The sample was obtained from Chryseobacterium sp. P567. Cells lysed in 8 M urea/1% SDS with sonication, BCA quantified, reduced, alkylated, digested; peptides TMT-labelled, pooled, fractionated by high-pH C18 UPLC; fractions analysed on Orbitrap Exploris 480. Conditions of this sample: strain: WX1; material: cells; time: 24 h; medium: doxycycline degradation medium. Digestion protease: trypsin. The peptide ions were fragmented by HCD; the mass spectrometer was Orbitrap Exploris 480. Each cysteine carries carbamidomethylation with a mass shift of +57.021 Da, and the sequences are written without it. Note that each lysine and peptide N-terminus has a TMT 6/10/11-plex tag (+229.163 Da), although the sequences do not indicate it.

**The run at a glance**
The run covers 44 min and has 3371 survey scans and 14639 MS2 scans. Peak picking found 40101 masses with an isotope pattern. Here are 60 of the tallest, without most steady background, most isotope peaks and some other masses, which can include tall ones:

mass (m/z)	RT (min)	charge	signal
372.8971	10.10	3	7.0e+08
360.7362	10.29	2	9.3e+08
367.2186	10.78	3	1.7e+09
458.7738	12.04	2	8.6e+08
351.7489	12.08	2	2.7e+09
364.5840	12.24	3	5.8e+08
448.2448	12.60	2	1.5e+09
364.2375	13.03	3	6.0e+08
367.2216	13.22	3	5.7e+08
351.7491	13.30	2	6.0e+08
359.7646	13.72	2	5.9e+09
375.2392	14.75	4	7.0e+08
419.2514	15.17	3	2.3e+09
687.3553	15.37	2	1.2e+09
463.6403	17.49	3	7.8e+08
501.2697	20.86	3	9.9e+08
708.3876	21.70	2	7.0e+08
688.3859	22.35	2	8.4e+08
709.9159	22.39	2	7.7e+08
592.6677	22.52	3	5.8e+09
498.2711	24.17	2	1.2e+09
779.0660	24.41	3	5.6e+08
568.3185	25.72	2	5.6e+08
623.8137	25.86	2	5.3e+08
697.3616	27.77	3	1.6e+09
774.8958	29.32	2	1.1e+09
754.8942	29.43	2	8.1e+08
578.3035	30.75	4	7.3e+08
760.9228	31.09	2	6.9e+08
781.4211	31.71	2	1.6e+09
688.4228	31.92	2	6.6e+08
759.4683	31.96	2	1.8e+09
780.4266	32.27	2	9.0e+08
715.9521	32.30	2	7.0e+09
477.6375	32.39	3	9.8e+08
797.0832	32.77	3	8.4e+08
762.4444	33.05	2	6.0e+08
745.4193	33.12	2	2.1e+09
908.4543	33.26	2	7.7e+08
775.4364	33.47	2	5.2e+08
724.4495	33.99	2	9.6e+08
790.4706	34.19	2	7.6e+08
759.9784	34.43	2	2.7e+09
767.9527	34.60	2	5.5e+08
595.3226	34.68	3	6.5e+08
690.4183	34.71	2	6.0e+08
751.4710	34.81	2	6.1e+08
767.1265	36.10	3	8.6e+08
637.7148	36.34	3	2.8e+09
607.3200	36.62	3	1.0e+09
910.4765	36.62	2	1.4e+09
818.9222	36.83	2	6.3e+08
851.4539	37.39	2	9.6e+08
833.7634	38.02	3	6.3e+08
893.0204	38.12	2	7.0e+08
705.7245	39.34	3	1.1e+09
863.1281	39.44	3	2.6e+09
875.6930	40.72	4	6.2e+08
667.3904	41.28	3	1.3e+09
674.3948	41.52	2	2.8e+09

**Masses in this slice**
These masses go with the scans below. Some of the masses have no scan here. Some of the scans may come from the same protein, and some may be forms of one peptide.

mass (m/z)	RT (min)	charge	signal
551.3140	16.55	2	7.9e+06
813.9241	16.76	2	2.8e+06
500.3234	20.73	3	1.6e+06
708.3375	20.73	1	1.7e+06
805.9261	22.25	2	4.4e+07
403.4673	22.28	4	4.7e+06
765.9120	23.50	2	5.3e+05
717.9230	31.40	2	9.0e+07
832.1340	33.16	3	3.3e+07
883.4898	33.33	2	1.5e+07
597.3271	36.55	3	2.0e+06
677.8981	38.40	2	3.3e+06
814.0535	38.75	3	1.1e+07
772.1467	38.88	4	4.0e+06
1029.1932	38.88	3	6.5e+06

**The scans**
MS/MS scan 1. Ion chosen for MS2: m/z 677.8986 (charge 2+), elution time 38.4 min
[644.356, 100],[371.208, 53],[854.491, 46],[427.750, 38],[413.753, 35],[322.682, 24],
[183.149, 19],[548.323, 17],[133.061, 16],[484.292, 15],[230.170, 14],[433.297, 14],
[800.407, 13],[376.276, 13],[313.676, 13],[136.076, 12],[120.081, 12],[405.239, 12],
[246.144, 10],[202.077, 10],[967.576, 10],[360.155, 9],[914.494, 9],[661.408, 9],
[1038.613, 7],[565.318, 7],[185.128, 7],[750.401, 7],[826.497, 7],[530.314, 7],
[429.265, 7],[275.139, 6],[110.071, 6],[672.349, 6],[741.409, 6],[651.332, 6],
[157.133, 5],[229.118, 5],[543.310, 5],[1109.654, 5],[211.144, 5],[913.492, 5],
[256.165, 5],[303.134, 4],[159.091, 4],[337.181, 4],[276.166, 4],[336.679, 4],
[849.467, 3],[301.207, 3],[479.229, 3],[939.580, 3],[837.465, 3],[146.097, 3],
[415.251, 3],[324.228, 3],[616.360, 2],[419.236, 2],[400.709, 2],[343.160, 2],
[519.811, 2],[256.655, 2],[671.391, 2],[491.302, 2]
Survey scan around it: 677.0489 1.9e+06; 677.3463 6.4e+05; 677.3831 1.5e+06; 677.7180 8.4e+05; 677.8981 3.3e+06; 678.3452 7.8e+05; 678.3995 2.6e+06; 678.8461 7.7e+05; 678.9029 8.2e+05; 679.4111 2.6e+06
Labelled peaks: 133.061 y1 | 246.144 y2 | 301.207 b1 | 429.265 b2 | 530.314 b3 | 644.356 b4 | 741.409 b5 | 854.491 b6 | 967.576 b7 | 1038.613 b8 | 1109.654 b9 | 229.118 y2-NH3 | 837.465 b6-NH3 | 616.360 a4 | 826.497 a6 | 939.580 a7 | 256.165 int IAA | 324.228 int PII | 230.170 cleaved tag
Proposed peptide: AQTNPIIAALN - 0.99
Protein: Gliding motility-associated C-terminal domain-containing protein (EU348_17510, A0A411DR69, Chryseobacterium indologenes)

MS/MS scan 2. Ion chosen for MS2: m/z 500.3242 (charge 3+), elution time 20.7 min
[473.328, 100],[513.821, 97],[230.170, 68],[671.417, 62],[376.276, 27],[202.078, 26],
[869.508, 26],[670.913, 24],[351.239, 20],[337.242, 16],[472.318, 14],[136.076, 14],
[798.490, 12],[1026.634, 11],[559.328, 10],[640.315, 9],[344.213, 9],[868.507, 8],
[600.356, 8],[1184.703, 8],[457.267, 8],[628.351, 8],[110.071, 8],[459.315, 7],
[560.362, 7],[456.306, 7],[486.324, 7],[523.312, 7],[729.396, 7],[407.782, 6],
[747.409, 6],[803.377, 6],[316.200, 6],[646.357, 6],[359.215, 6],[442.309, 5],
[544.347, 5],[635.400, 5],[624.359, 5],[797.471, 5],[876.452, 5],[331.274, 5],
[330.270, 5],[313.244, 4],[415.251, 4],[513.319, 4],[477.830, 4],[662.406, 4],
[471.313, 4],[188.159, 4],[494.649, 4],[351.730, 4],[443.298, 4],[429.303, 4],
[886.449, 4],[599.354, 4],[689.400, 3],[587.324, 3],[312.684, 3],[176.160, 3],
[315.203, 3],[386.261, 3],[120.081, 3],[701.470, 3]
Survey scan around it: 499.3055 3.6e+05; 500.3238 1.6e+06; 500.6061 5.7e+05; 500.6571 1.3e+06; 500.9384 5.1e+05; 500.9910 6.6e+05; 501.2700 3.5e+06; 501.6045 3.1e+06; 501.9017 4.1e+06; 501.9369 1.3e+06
Labelled peaks: 376.276 y1 | 473.328 y2 | 798.490 y5 | 344.213 b1 | 701.470 b2 | 351.239 b2^2+ | 456.306 b4^2+ | 1026.634 b5 | 513.821 b5^2+ | 494.649 precursor-NH3^3+ | 230.170 cleaved tag
Proposed peptide: NKPLDPK - 0.95
Protein: Carboxypeptidase-like regulatory domain-containing protein (EU348_13725, A0A411DP94, Chryseobacterium indologenes)

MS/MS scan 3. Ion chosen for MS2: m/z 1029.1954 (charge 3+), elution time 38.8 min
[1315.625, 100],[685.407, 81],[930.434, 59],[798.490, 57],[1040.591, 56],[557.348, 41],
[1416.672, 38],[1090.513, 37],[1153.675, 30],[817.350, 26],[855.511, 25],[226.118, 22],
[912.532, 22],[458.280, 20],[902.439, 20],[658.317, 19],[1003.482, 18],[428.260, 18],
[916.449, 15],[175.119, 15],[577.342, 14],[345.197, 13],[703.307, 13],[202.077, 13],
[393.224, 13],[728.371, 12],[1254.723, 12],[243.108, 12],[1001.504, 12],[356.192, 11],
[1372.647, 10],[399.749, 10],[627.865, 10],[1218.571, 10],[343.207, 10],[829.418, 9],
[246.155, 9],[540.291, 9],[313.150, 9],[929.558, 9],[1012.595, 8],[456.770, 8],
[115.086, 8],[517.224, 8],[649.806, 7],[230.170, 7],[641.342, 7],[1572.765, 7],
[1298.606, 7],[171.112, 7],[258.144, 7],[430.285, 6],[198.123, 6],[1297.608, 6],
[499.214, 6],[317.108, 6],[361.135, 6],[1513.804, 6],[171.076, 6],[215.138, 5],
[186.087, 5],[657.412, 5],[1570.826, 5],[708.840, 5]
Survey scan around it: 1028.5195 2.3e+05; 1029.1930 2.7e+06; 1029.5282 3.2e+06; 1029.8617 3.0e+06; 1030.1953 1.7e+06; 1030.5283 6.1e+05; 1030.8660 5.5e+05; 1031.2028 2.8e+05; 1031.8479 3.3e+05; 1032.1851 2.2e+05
Labelled peaks: 175.119 y1 | 246.155 y2 | 393.224 y3 | 540.291 y4 | 641.342 y5 | 728.371 y6 | 829.418 y7 | 916.449 y8 | 1003.482 y9 | 1090.513 y10 | 1218.571 y11 | 1315.625 y12 | 658.317 y12^2+ | 1416.672 y13 | 708.840 y13^2+ | 1572.765 y15 | 345.197 b1 | 458.280 b2 | 557.348 b3 | 685.407 b4 | 798.490 b5 | 855.511 b6 | 912.532 b7 | 1040.591 b8 | 1153.675 b9 | 1254.723 b10 | 1513.804 b13 | 1570.826 b14 | 1297.608 y12-H2O | 1298.606 y12-NH3 | 649.806 y12-NH3^2+ | 430.285 a2 | 657.412 a4 | 1012.595 a8 | 171.112 int LG | 186.087 int GQ | 198.123 int PQ-CO | 215.138 int LT | 226.118 int PQ | 243.108 int GGQ | 258.144 int GVT | 313.150 int PQS | 317.108 int SGDG | 356.192 int QLGG | 361.135 int TSGD | 230.170 cleaved tag
Proposed peptide: DIVQLGGQLTSGDGVTPQSSSTSTFFAR - 0.99
Protein: Carboxypeptidase-like regulatory domain-containing protein (EU348_13725, A0A411DP94, Chryseobacterium indologenes)

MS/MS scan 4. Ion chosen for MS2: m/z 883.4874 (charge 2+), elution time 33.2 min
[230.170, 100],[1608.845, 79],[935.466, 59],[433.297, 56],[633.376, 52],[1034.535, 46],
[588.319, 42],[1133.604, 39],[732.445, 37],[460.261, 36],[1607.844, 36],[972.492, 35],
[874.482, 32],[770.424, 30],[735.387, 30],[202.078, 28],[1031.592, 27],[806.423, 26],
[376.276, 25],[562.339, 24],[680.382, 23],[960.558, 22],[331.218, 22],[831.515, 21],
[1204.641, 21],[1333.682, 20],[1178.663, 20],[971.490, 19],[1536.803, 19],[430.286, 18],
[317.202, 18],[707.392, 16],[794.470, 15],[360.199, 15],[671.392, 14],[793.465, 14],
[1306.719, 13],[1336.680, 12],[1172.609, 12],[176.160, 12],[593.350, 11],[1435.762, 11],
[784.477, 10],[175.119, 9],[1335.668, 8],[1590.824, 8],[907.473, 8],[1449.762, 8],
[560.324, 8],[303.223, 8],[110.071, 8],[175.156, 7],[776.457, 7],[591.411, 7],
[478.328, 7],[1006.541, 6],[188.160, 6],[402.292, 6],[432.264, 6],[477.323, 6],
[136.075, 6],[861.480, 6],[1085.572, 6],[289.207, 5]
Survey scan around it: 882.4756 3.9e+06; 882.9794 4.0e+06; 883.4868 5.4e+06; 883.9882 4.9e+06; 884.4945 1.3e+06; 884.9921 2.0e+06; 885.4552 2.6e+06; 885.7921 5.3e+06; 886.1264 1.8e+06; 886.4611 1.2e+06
Labelled peaks: 376.276 y1 | 433.297 y2 | 562.339 y3 | 633.376 y4 | 732.445 y5 | 831.515 y6 | 960.558 y7 | 1031.592 y8 | 1178.663 y9 | 1306.719 y10 | 1435.762 y11 | 331.218 b1 | 460.261 b2 | 588.319 b3 | 735.387 b4 | 806.423 b5 | 935.466 b6 | 1034.535 b7 | 1133.604 b8 | 1204.641 b9 | 1333.682 b10 | 303.223 a1 | 432.264 a2 | 560.324 a3 | 707.392 a4 | 907.473 a6 | 1006.541 a7 | 874.482 precursor-H2O^2+ | 230.170 cleaved tag
Proposed peptide: TEQFAEVVAEGK - 0.99
Protein: Uncharacterized protein (EU348_22070, A0A411DTS3, Chryseobacterium indologenes)

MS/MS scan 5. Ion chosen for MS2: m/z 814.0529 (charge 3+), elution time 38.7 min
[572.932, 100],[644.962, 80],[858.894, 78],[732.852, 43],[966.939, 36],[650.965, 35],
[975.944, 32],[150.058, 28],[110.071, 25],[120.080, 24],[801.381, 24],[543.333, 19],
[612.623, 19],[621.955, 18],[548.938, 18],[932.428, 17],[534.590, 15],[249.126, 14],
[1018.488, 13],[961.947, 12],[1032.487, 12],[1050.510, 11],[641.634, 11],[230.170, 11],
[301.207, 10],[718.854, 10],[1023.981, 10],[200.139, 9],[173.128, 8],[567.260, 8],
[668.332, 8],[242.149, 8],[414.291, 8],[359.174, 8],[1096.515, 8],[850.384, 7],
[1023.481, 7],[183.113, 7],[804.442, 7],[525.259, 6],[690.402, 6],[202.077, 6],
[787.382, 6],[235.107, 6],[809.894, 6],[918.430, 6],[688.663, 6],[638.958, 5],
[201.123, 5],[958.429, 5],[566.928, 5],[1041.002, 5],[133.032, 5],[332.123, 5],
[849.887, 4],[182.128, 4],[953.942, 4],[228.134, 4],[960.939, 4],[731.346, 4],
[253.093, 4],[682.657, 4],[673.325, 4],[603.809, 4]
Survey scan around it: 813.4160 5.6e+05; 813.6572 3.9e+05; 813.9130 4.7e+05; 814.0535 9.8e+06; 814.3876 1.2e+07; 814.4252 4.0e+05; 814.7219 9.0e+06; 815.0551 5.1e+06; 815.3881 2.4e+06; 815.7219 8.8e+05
Labelled peaks: 150.058 y1 | 249.126 y2 | 301.207 b1 | 414.291 b2 | 543.333 b3 | 690.402 b4 | 804.442 b5 | 1050.510 b7 | 603.809 b8^2+ | 668.332 b9^2+ | 732.852 b10^2+ | 801.381 b11^2+ | 858.894 b12^2+ | 932.428 b13^2+ | 975.944 b14^2+ | 1032.487 b15^2+ | 1096.515 b16^2+ | 359.174 y3-H2O | 849.887 b12-H2O^2+ | 850.384 b12-NH3^2+ | 966.939 b14-H2O^2+ | 1023.481 b15-H2O^2+ | 1023.981 b15-NH3^2+ | 173.128 int SL-CO | 183.113 int SL-H2O | 200.139 int QV-CO | 201.123 int SL | 228.134 int QV | 235.107 int FS | 242.149 int LQ | 253.093 int HD | 110.071 imm. H | 120.080 imm. F | 230.170 cleaved tag
Proposed peptide: AIEFNMDREEHDFSLQVM - 0.99
Protein: Ribosome maturation factor RimP (rimP, A0A411DR22, Chryseobacterium indologenes)

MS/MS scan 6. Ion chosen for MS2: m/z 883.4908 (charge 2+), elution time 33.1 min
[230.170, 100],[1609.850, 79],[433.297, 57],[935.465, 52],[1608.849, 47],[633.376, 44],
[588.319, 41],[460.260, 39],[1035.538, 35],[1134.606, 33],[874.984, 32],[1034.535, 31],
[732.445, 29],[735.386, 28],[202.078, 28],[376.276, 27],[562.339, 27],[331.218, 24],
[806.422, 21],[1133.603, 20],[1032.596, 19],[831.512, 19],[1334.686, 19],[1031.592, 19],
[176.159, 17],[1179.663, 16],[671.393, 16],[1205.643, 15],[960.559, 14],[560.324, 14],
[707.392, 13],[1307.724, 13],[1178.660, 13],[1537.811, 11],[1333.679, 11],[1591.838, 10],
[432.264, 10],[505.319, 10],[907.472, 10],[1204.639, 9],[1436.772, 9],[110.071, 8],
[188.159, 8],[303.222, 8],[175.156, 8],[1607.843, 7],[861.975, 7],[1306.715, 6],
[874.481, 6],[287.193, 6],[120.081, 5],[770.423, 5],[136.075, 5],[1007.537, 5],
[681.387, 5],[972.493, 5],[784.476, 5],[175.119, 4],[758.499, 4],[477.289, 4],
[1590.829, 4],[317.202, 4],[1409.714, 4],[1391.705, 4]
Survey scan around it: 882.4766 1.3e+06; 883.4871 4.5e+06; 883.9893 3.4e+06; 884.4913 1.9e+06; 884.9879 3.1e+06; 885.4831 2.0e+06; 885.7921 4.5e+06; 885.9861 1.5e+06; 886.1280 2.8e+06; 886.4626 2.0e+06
The same precursor as scan 4 and at about the same time. Shared peaks include scan 4's y3, y4, y5, y6, y7, y8, y9 and y10.
Labelled peaks: 376.276 y1 | 433.297 y2 | 562.339 y3 | 633.376 y4 | 732.445 y5 | 831.512 y6 | 960.559 y7 | 1031.592 y8 | 1178.660 y9 | 1306.715 y10 | 331.218 b1 | 460.260 b2 | 588.319 b3 | 735.386 b4 | 806.422 b5 | 935.465 b6 | 1034.535 b7 | 1133.603 b8 | 1204.639 b9 | 1333.679 b10 | 303.222 a1 | 432.264 a2 | 560.324 a3 | 707.392 a4 | 907.472 a6 | 874.481 precursor-H2O^2+ | 874.984 precursor-NH3^2+ | 120.081 imm. F | 230.170 cleaved tag | 1032.596 y8 iso1 | 1035.538 b7 iso1 | 1179.663 y9 iso1
Proposed peptide: TEQFAEVVAEGK - 0.99
Protein: Uncharacterized protein (EU348_22070, A0A411DTS3, Chryseobacterium indologenes)

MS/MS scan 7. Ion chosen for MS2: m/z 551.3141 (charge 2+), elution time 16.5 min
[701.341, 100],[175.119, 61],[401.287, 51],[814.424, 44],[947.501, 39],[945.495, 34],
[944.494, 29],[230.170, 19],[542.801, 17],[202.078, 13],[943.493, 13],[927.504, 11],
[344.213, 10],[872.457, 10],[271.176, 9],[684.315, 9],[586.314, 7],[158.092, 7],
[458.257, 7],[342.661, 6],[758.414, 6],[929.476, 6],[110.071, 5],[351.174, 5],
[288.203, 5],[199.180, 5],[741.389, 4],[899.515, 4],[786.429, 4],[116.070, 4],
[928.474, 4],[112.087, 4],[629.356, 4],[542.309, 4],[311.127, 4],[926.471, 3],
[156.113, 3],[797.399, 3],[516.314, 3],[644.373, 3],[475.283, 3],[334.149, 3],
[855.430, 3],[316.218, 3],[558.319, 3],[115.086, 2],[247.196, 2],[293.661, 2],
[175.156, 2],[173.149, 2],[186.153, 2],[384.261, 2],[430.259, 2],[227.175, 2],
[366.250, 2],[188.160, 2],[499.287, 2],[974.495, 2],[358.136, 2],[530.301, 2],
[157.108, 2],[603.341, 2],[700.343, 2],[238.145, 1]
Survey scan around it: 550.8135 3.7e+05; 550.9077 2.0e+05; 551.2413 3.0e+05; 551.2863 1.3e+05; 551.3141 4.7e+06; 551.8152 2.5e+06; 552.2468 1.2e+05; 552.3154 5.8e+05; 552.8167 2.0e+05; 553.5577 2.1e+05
Labelled peaks: 175.119 y1 | 288.203 y2 | 401.287 y3 | 516.314 y4 | 644.373 y5 | 758.414 y6 | 344.213 b1 | 458.257 b2 | 586.314 b3 | 701.341 b4 | 814.424 b5 | 927.504 b6 | 157.108 y1-H2O | 158.092 y1-NH3 | 271.176 y2-NH3 | 384.261 y3-NH3 | 499.287 y4-NH3 | 741.389 y6-NH3 | 684.315 b4-NH3 | 797.399 b5-NH3 | 316.218 a1 | 430.259 a2 | 558.319 a3 | 786.429 a5 | 899.515 a6 | 542.309 precursor-H2O^2+ | 542.801 precursor-NH3^2+ | 199.180 int LI-CO | 227.175 int LI | 358.136 int NQD | 112.087 imm. R-NH3 | 230.170 cleaved tag
Proposed peptide: NNQDLIR - 0.99
Protein: Uncharacterized protein (EU348_09450, A0A411DM05, Chryseobacterium indologenes)

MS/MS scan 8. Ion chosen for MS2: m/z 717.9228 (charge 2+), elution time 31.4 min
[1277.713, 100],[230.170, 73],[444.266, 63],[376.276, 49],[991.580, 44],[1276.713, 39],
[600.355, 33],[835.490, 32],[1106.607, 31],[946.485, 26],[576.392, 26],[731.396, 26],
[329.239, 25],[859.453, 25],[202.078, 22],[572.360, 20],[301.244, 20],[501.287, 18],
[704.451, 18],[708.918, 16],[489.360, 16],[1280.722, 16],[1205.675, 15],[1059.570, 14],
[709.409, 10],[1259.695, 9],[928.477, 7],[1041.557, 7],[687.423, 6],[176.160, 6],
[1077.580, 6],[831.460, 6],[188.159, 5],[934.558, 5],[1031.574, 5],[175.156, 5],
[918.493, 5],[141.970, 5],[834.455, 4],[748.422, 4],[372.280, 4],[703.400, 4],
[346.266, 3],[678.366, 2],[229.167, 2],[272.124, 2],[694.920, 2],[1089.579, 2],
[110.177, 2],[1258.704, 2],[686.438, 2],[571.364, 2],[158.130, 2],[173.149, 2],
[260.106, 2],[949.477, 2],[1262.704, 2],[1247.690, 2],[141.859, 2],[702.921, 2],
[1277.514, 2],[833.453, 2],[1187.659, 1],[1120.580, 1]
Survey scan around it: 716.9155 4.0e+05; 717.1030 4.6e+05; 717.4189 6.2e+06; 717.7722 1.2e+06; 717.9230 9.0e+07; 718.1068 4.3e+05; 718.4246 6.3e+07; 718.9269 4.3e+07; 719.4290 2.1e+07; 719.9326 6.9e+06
Labelled peaks: 376.276 y1 | 489.360 y2 | 576.392 y3 | 704.451 y4 | 835.490 y5 | 934.558 y6 | 991.580 y7 | 1106.607 y8 | 329.239 b1 | 444.266 b2 | 501.287 b3 | 600.355 b4 | 731.396 b5 | 859.453 b6 | 946.485 b7 | 1059.570 b8 | 686.438 y4-H2O | 687.423 y4-NH3 | 1089.579 y8-NH3 | 928.477 b7-H2O | 1041.557 b8-H2O | 301.244 a1 | 572.360 a4 | 703.400 a5 | 831.460 a6 | 918.493 a7 | 1031.574 a8 | 708.918 precursor-H2O^2+ | 709.409 precursor-NH3^2+ | 260.106 int MQ | 272.124 int DGV | 230.170 cleaved tag
Proposed peptide: VDGVMQSIK - 0.99
Protein: a variant or close relative of Carboxypeptidase-like regulatory domain-containing protein (EU348_13725, A0A411DP94, Chryseobacterium indologenes)

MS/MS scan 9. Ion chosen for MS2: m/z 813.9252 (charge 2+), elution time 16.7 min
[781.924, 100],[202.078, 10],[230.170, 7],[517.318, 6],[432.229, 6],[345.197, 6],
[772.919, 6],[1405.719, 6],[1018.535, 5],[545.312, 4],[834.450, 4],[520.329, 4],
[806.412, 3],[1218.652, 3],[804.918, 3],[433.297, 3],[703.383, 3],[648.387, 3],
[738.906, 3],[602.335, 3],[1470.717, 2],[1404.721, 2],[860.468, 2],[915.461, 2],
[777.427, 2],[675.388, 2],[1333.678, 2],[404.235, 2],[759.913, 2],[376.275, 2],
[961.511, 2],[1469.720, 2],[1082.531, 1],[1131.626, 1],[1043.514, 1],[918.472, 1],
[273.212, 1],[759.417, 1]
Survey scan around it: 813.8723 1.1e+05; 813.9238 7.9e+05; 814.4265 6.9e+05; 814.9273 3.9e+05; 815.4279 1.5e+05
Labelled peaks: 376.275 y1 | 433.297 y2 | 520.329 y3 | 648.387 y4 | 777.427 y5 | 1082.531 y8 | 345.197 b1 | 432.229 b2 | 545.312 b3 | 602.335 b4 | 703.383 b5 | 759.417 y5-H2O | 860.468 y6-CH4SO | 961.511 y7-CH4SO | 1018.535 y8-CH4SO | 1131.626 y9-CH4SO | 1218.652 y10-CH4SO | 915.461 b7-CH4SO | 1043.514 b8-CH4SO | 404.235 a2 | 517.318 a3 | 675.388 a5 | 781.924 precursor-CH4SO^2+ | 804.918 precursor-H2O^2+ | 230.170 cleaved tag
Proposed peptide: DSIGTM(ox)EQSGK - 0.99
Protein: Cytochrome C oxidase (AOB46_09595, A0A0N0ZVM9, Chryseobacterium indologenes)

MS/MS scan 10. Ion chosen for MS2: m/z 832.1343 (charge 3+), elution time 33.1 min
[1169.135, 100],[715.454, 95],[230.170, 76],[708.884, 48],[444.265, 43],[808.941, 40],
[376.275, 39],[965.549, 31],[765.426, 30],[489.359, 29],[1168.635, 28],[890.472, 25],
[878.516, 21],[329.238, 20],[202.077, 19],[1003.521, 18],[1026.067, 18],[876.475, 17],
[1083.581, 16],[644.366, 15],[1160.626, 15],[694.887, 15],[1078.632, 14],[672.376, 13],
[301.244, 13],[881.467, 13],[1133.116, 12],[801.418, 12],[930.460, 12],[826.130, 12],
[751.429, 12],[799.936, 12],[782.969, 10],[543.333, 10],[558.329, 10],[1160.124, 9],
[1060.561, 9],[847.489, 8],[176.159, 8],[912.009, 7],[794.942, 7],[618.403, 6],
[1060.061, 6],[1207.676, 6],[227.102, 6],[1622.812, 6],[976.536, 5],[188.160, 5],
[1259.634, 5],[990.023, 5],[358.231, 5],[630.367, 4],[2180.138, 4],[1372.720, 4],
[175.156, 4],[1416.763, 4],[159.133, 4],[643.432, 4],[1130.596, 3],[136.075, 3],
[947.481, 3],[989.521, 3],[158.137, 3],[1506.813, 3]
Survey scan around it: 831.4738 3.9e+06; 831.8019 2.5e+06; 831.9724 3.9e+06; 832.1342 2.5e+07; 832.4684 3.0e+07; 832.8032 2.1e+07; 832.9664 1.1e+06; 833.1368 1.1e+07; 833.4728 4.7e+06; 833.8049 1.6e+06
Labelled peaks: 376.275 y1 | 489.359 y2 | 618.403 y3 | 715.454 y4 | 358.231 y4^2+ | 878.516 y5 | 965.549 y6 | 1078.632 y7 | 1207.676 y8 | 782.969 y9^2+ | 847.489 y10^2+ | 912.009 y11^2+ | 976.536 y12^2+ | 1026.067 y13^2+ | 1083.581 y14^2+ | 329.238 b1 | 444.265 b2 | 543.333 b3 | 672.376 b4 | 801.418 b5 | 930.460 b6 | 644.366 b7^2+ | 1416.763 b8 | 708.884 b8^2+ | 765.426 b9^2+ | 808.941 b10^2+ | 890.472 b11^2+ | 1003.521 b13^2+ | 1060.061 b14^2+ | 799.936 b10-H2O^2+ | 881.467 b11-H2O^2+ | 301.244 a1 | 826.130 precursor-H2O^3+ | 227.102 int PE | 136.075 imm. Y | 230.170 cleaved tag | 1060.561 b14^2+ iso1
Proposed peptide: VDVEEEKEISYPEIK - 0.99
Protein: Ribosome maturation factor RimP (rimP, A0A411DR22, Chryseobacterium indologenes)

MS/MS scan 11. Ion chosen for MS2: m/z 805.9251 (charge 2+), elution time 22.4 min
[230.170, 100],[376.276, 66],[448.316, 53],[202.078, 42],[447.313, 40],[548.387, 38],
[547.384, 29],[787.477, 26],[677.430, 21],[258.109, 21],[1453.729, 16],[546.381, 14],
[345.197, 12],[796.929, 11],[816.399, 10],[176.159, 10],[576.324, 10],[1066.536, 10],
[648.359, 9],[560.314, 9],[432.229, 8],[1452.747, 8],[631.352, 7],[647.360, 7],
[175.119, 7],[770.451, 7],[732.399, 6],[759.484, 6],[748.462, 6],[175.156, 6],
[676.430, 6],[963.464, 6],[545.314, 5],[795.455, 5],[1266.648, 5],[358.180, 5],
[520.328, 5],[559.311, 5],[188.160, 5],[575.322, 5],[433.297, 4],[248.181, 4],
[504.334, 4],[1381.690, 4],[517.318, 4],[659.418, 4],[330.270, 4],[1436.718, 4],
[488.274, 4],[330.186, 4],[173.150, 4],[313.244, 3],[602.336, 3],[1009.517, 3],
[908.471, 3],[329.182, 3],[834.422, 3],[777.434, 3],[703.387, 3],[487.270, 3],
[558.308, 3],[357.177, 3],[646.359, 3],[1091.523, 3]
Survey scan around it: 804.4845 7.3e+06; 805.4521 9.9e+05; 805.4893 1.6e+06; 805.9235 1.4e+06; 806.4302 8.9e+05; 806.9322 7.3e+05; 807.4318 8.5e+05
Compared with scan 9, this peptide measures about 16.00 Da lighter. The peaks in common include scan 9's b2, b3, b4, b5, y1, y2, y3 and y5. Shifted by that mass: scan 9's y8 to 1066.536.
Labelled peaks: 376.276 y1 | 433.297 y2 | 520.328 y3 | 777.434 y5 | 908.471 y6 | 1009.517 y7 | 1066.536 y8 | 1266.648 y10 | 345.197 b1 | 432.229 b2 | 545.314 b3 | 602.336 b4 | 703.387 b5 | 834.422 b6 | 963.464 b7 | 1091.523 b8 | 517.318 a3 | 796.929 precursor-H2O^2+ | 230.170 cleaved tag
Proposed peptide: DSIGTMEQSGK - 0.99
Protein: Cytochrome C oxidase (AOB46_09595, A0A0N0ZVM9, Chryseobacterium indologenes)

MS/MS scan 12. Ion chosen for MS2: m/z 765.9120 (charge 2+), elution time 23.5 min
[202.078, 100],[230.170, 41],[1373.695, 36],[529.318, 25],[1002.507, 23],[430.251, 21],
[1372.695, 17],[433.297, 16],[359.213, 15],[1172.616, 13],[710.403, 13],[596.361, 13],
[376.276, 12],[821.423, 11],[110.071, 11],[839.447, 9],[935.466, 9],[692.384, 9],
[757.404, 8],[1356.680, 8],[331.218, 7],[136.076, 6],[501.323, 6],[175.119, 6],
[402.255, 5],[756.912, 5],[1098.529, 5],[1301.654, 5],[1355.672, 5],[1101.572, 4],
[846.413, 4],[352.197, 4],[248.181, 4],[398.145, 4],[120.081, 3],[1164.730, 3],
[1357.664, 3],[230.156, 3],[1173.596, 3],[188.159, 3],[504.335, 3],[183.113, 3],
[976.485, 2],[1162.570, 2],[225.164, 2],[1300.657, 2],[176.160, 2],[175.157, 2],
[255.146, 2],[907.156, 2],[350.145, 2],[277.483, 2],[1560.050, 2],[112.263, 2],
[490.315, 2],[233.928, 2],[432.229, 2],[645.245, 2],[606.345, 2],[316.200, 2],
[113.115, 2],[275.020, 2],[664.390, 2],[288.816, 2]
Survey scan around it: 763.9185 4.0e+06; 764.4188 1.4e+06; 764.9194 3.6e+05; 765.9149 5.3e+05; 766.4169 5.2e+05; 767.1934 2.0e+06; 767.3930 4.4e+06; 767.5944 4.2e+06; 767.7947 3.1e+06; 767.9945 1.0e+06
Labelled peaks: 376.276 y1 | 433.297 y2 | 596.361 y3 | 710.403 y4 | 839.447 y5 | 1002.507 y6 | 1101.572 y7 | 1172.616 y8 | 359.213 b1 | 430.251 b2 | 529.318 b3 | 692.384 b4 | 821.423 b5 | 935.466 b6 | 1098.529 b7 | 331.218 a1 | 402.255 a2 | 501.323 a3 | 664.390 a4 | 756.912 precursor-H2O^2+ | 757.404 precursor-NH3^2+ | 136.076 imm. Y | 230.170 cleaved tag
Proposed peptide: EAVYENYGK - 0.99
Protein: Carboxypeptidase-like regulatory domain-containing protein (EU348_13725, A0A411DP94, Chryseobacterium indologenes)

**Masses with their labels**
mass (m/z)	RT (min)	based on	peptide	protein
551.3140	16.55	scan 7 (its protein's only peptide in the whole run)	NNQDLIR	Uncharacterized protein (A0A411DM05) (rests on one peptide)
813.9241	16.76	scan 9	DSIGTM(ox)EQSGK	Cytochrome C oxidase (A0A0N0ZVM9)
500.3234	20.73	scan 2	NKPLDPK	Carboxypeptidase-like regulatory domain-containing protein (A0A411DP94)
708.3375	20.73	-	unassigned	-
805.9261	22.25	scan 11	DSIGTMEQSGK	Cytochrome C oxidase (A0A0N0ZVM9)
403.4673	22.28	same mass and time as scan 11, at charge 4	DSIGTMEQSGK	Cytochrome C oxidase (A0A0N0ZVM9)
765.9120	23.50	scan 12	EAVYENYGK	Carboxypeptidase-like regulatory domain-containing protein (A0A411DP94)
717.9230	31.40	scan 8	VDGVMQSIK	a variant or close relative of Carboxypeptidase-like regulatory domain-containing protein (A0A411DP94)
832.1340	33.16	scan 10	VDVEEEKEISYPEIK	rimP
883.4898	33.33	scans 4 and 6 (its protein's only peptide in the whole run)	TEQFAEVVAEGK	Uncharacterized protein (A0A411DTS3) (rests on one peptide)
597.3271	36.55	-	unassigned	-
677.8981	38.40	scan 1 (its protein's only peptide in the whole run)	AQTNPIIAALN	Gliding motility-associated C-terminal domain-containing protein (A0A411DR69) (rests on one peptide)
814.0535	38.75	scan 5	AIEFNMDREEHDFSLQVM	rimP
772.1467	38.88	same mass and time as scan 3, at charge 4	DIVQLGGQLTSGDGVTPQSSSTSTFFAR	Carboxypeptidase-like regulatory domain-containing protein (A0A411DP94)
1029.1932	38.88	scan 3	DIVQLGGQLTSGDGVTPQSSSTSTFFAR	Carboxypeptidase-like regulatory domain-containing protein (A0A411DP94)

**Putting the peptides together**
- Scans 2, 3, 8 and 12: 4 peptides of Carboxypeptidase-like regulatory domain-containing protein (EU348_13725, A0A411DP94, Chryseobacterium indologenes) or of its close relatives.
- Scans 5 and 10: 2 peptides of Ribosome maturation factor RimP (rimP, A0A411DR22, Chryseobacterium indologenes). These scans cover residues 55-72 and 133-147 of its 155 residues.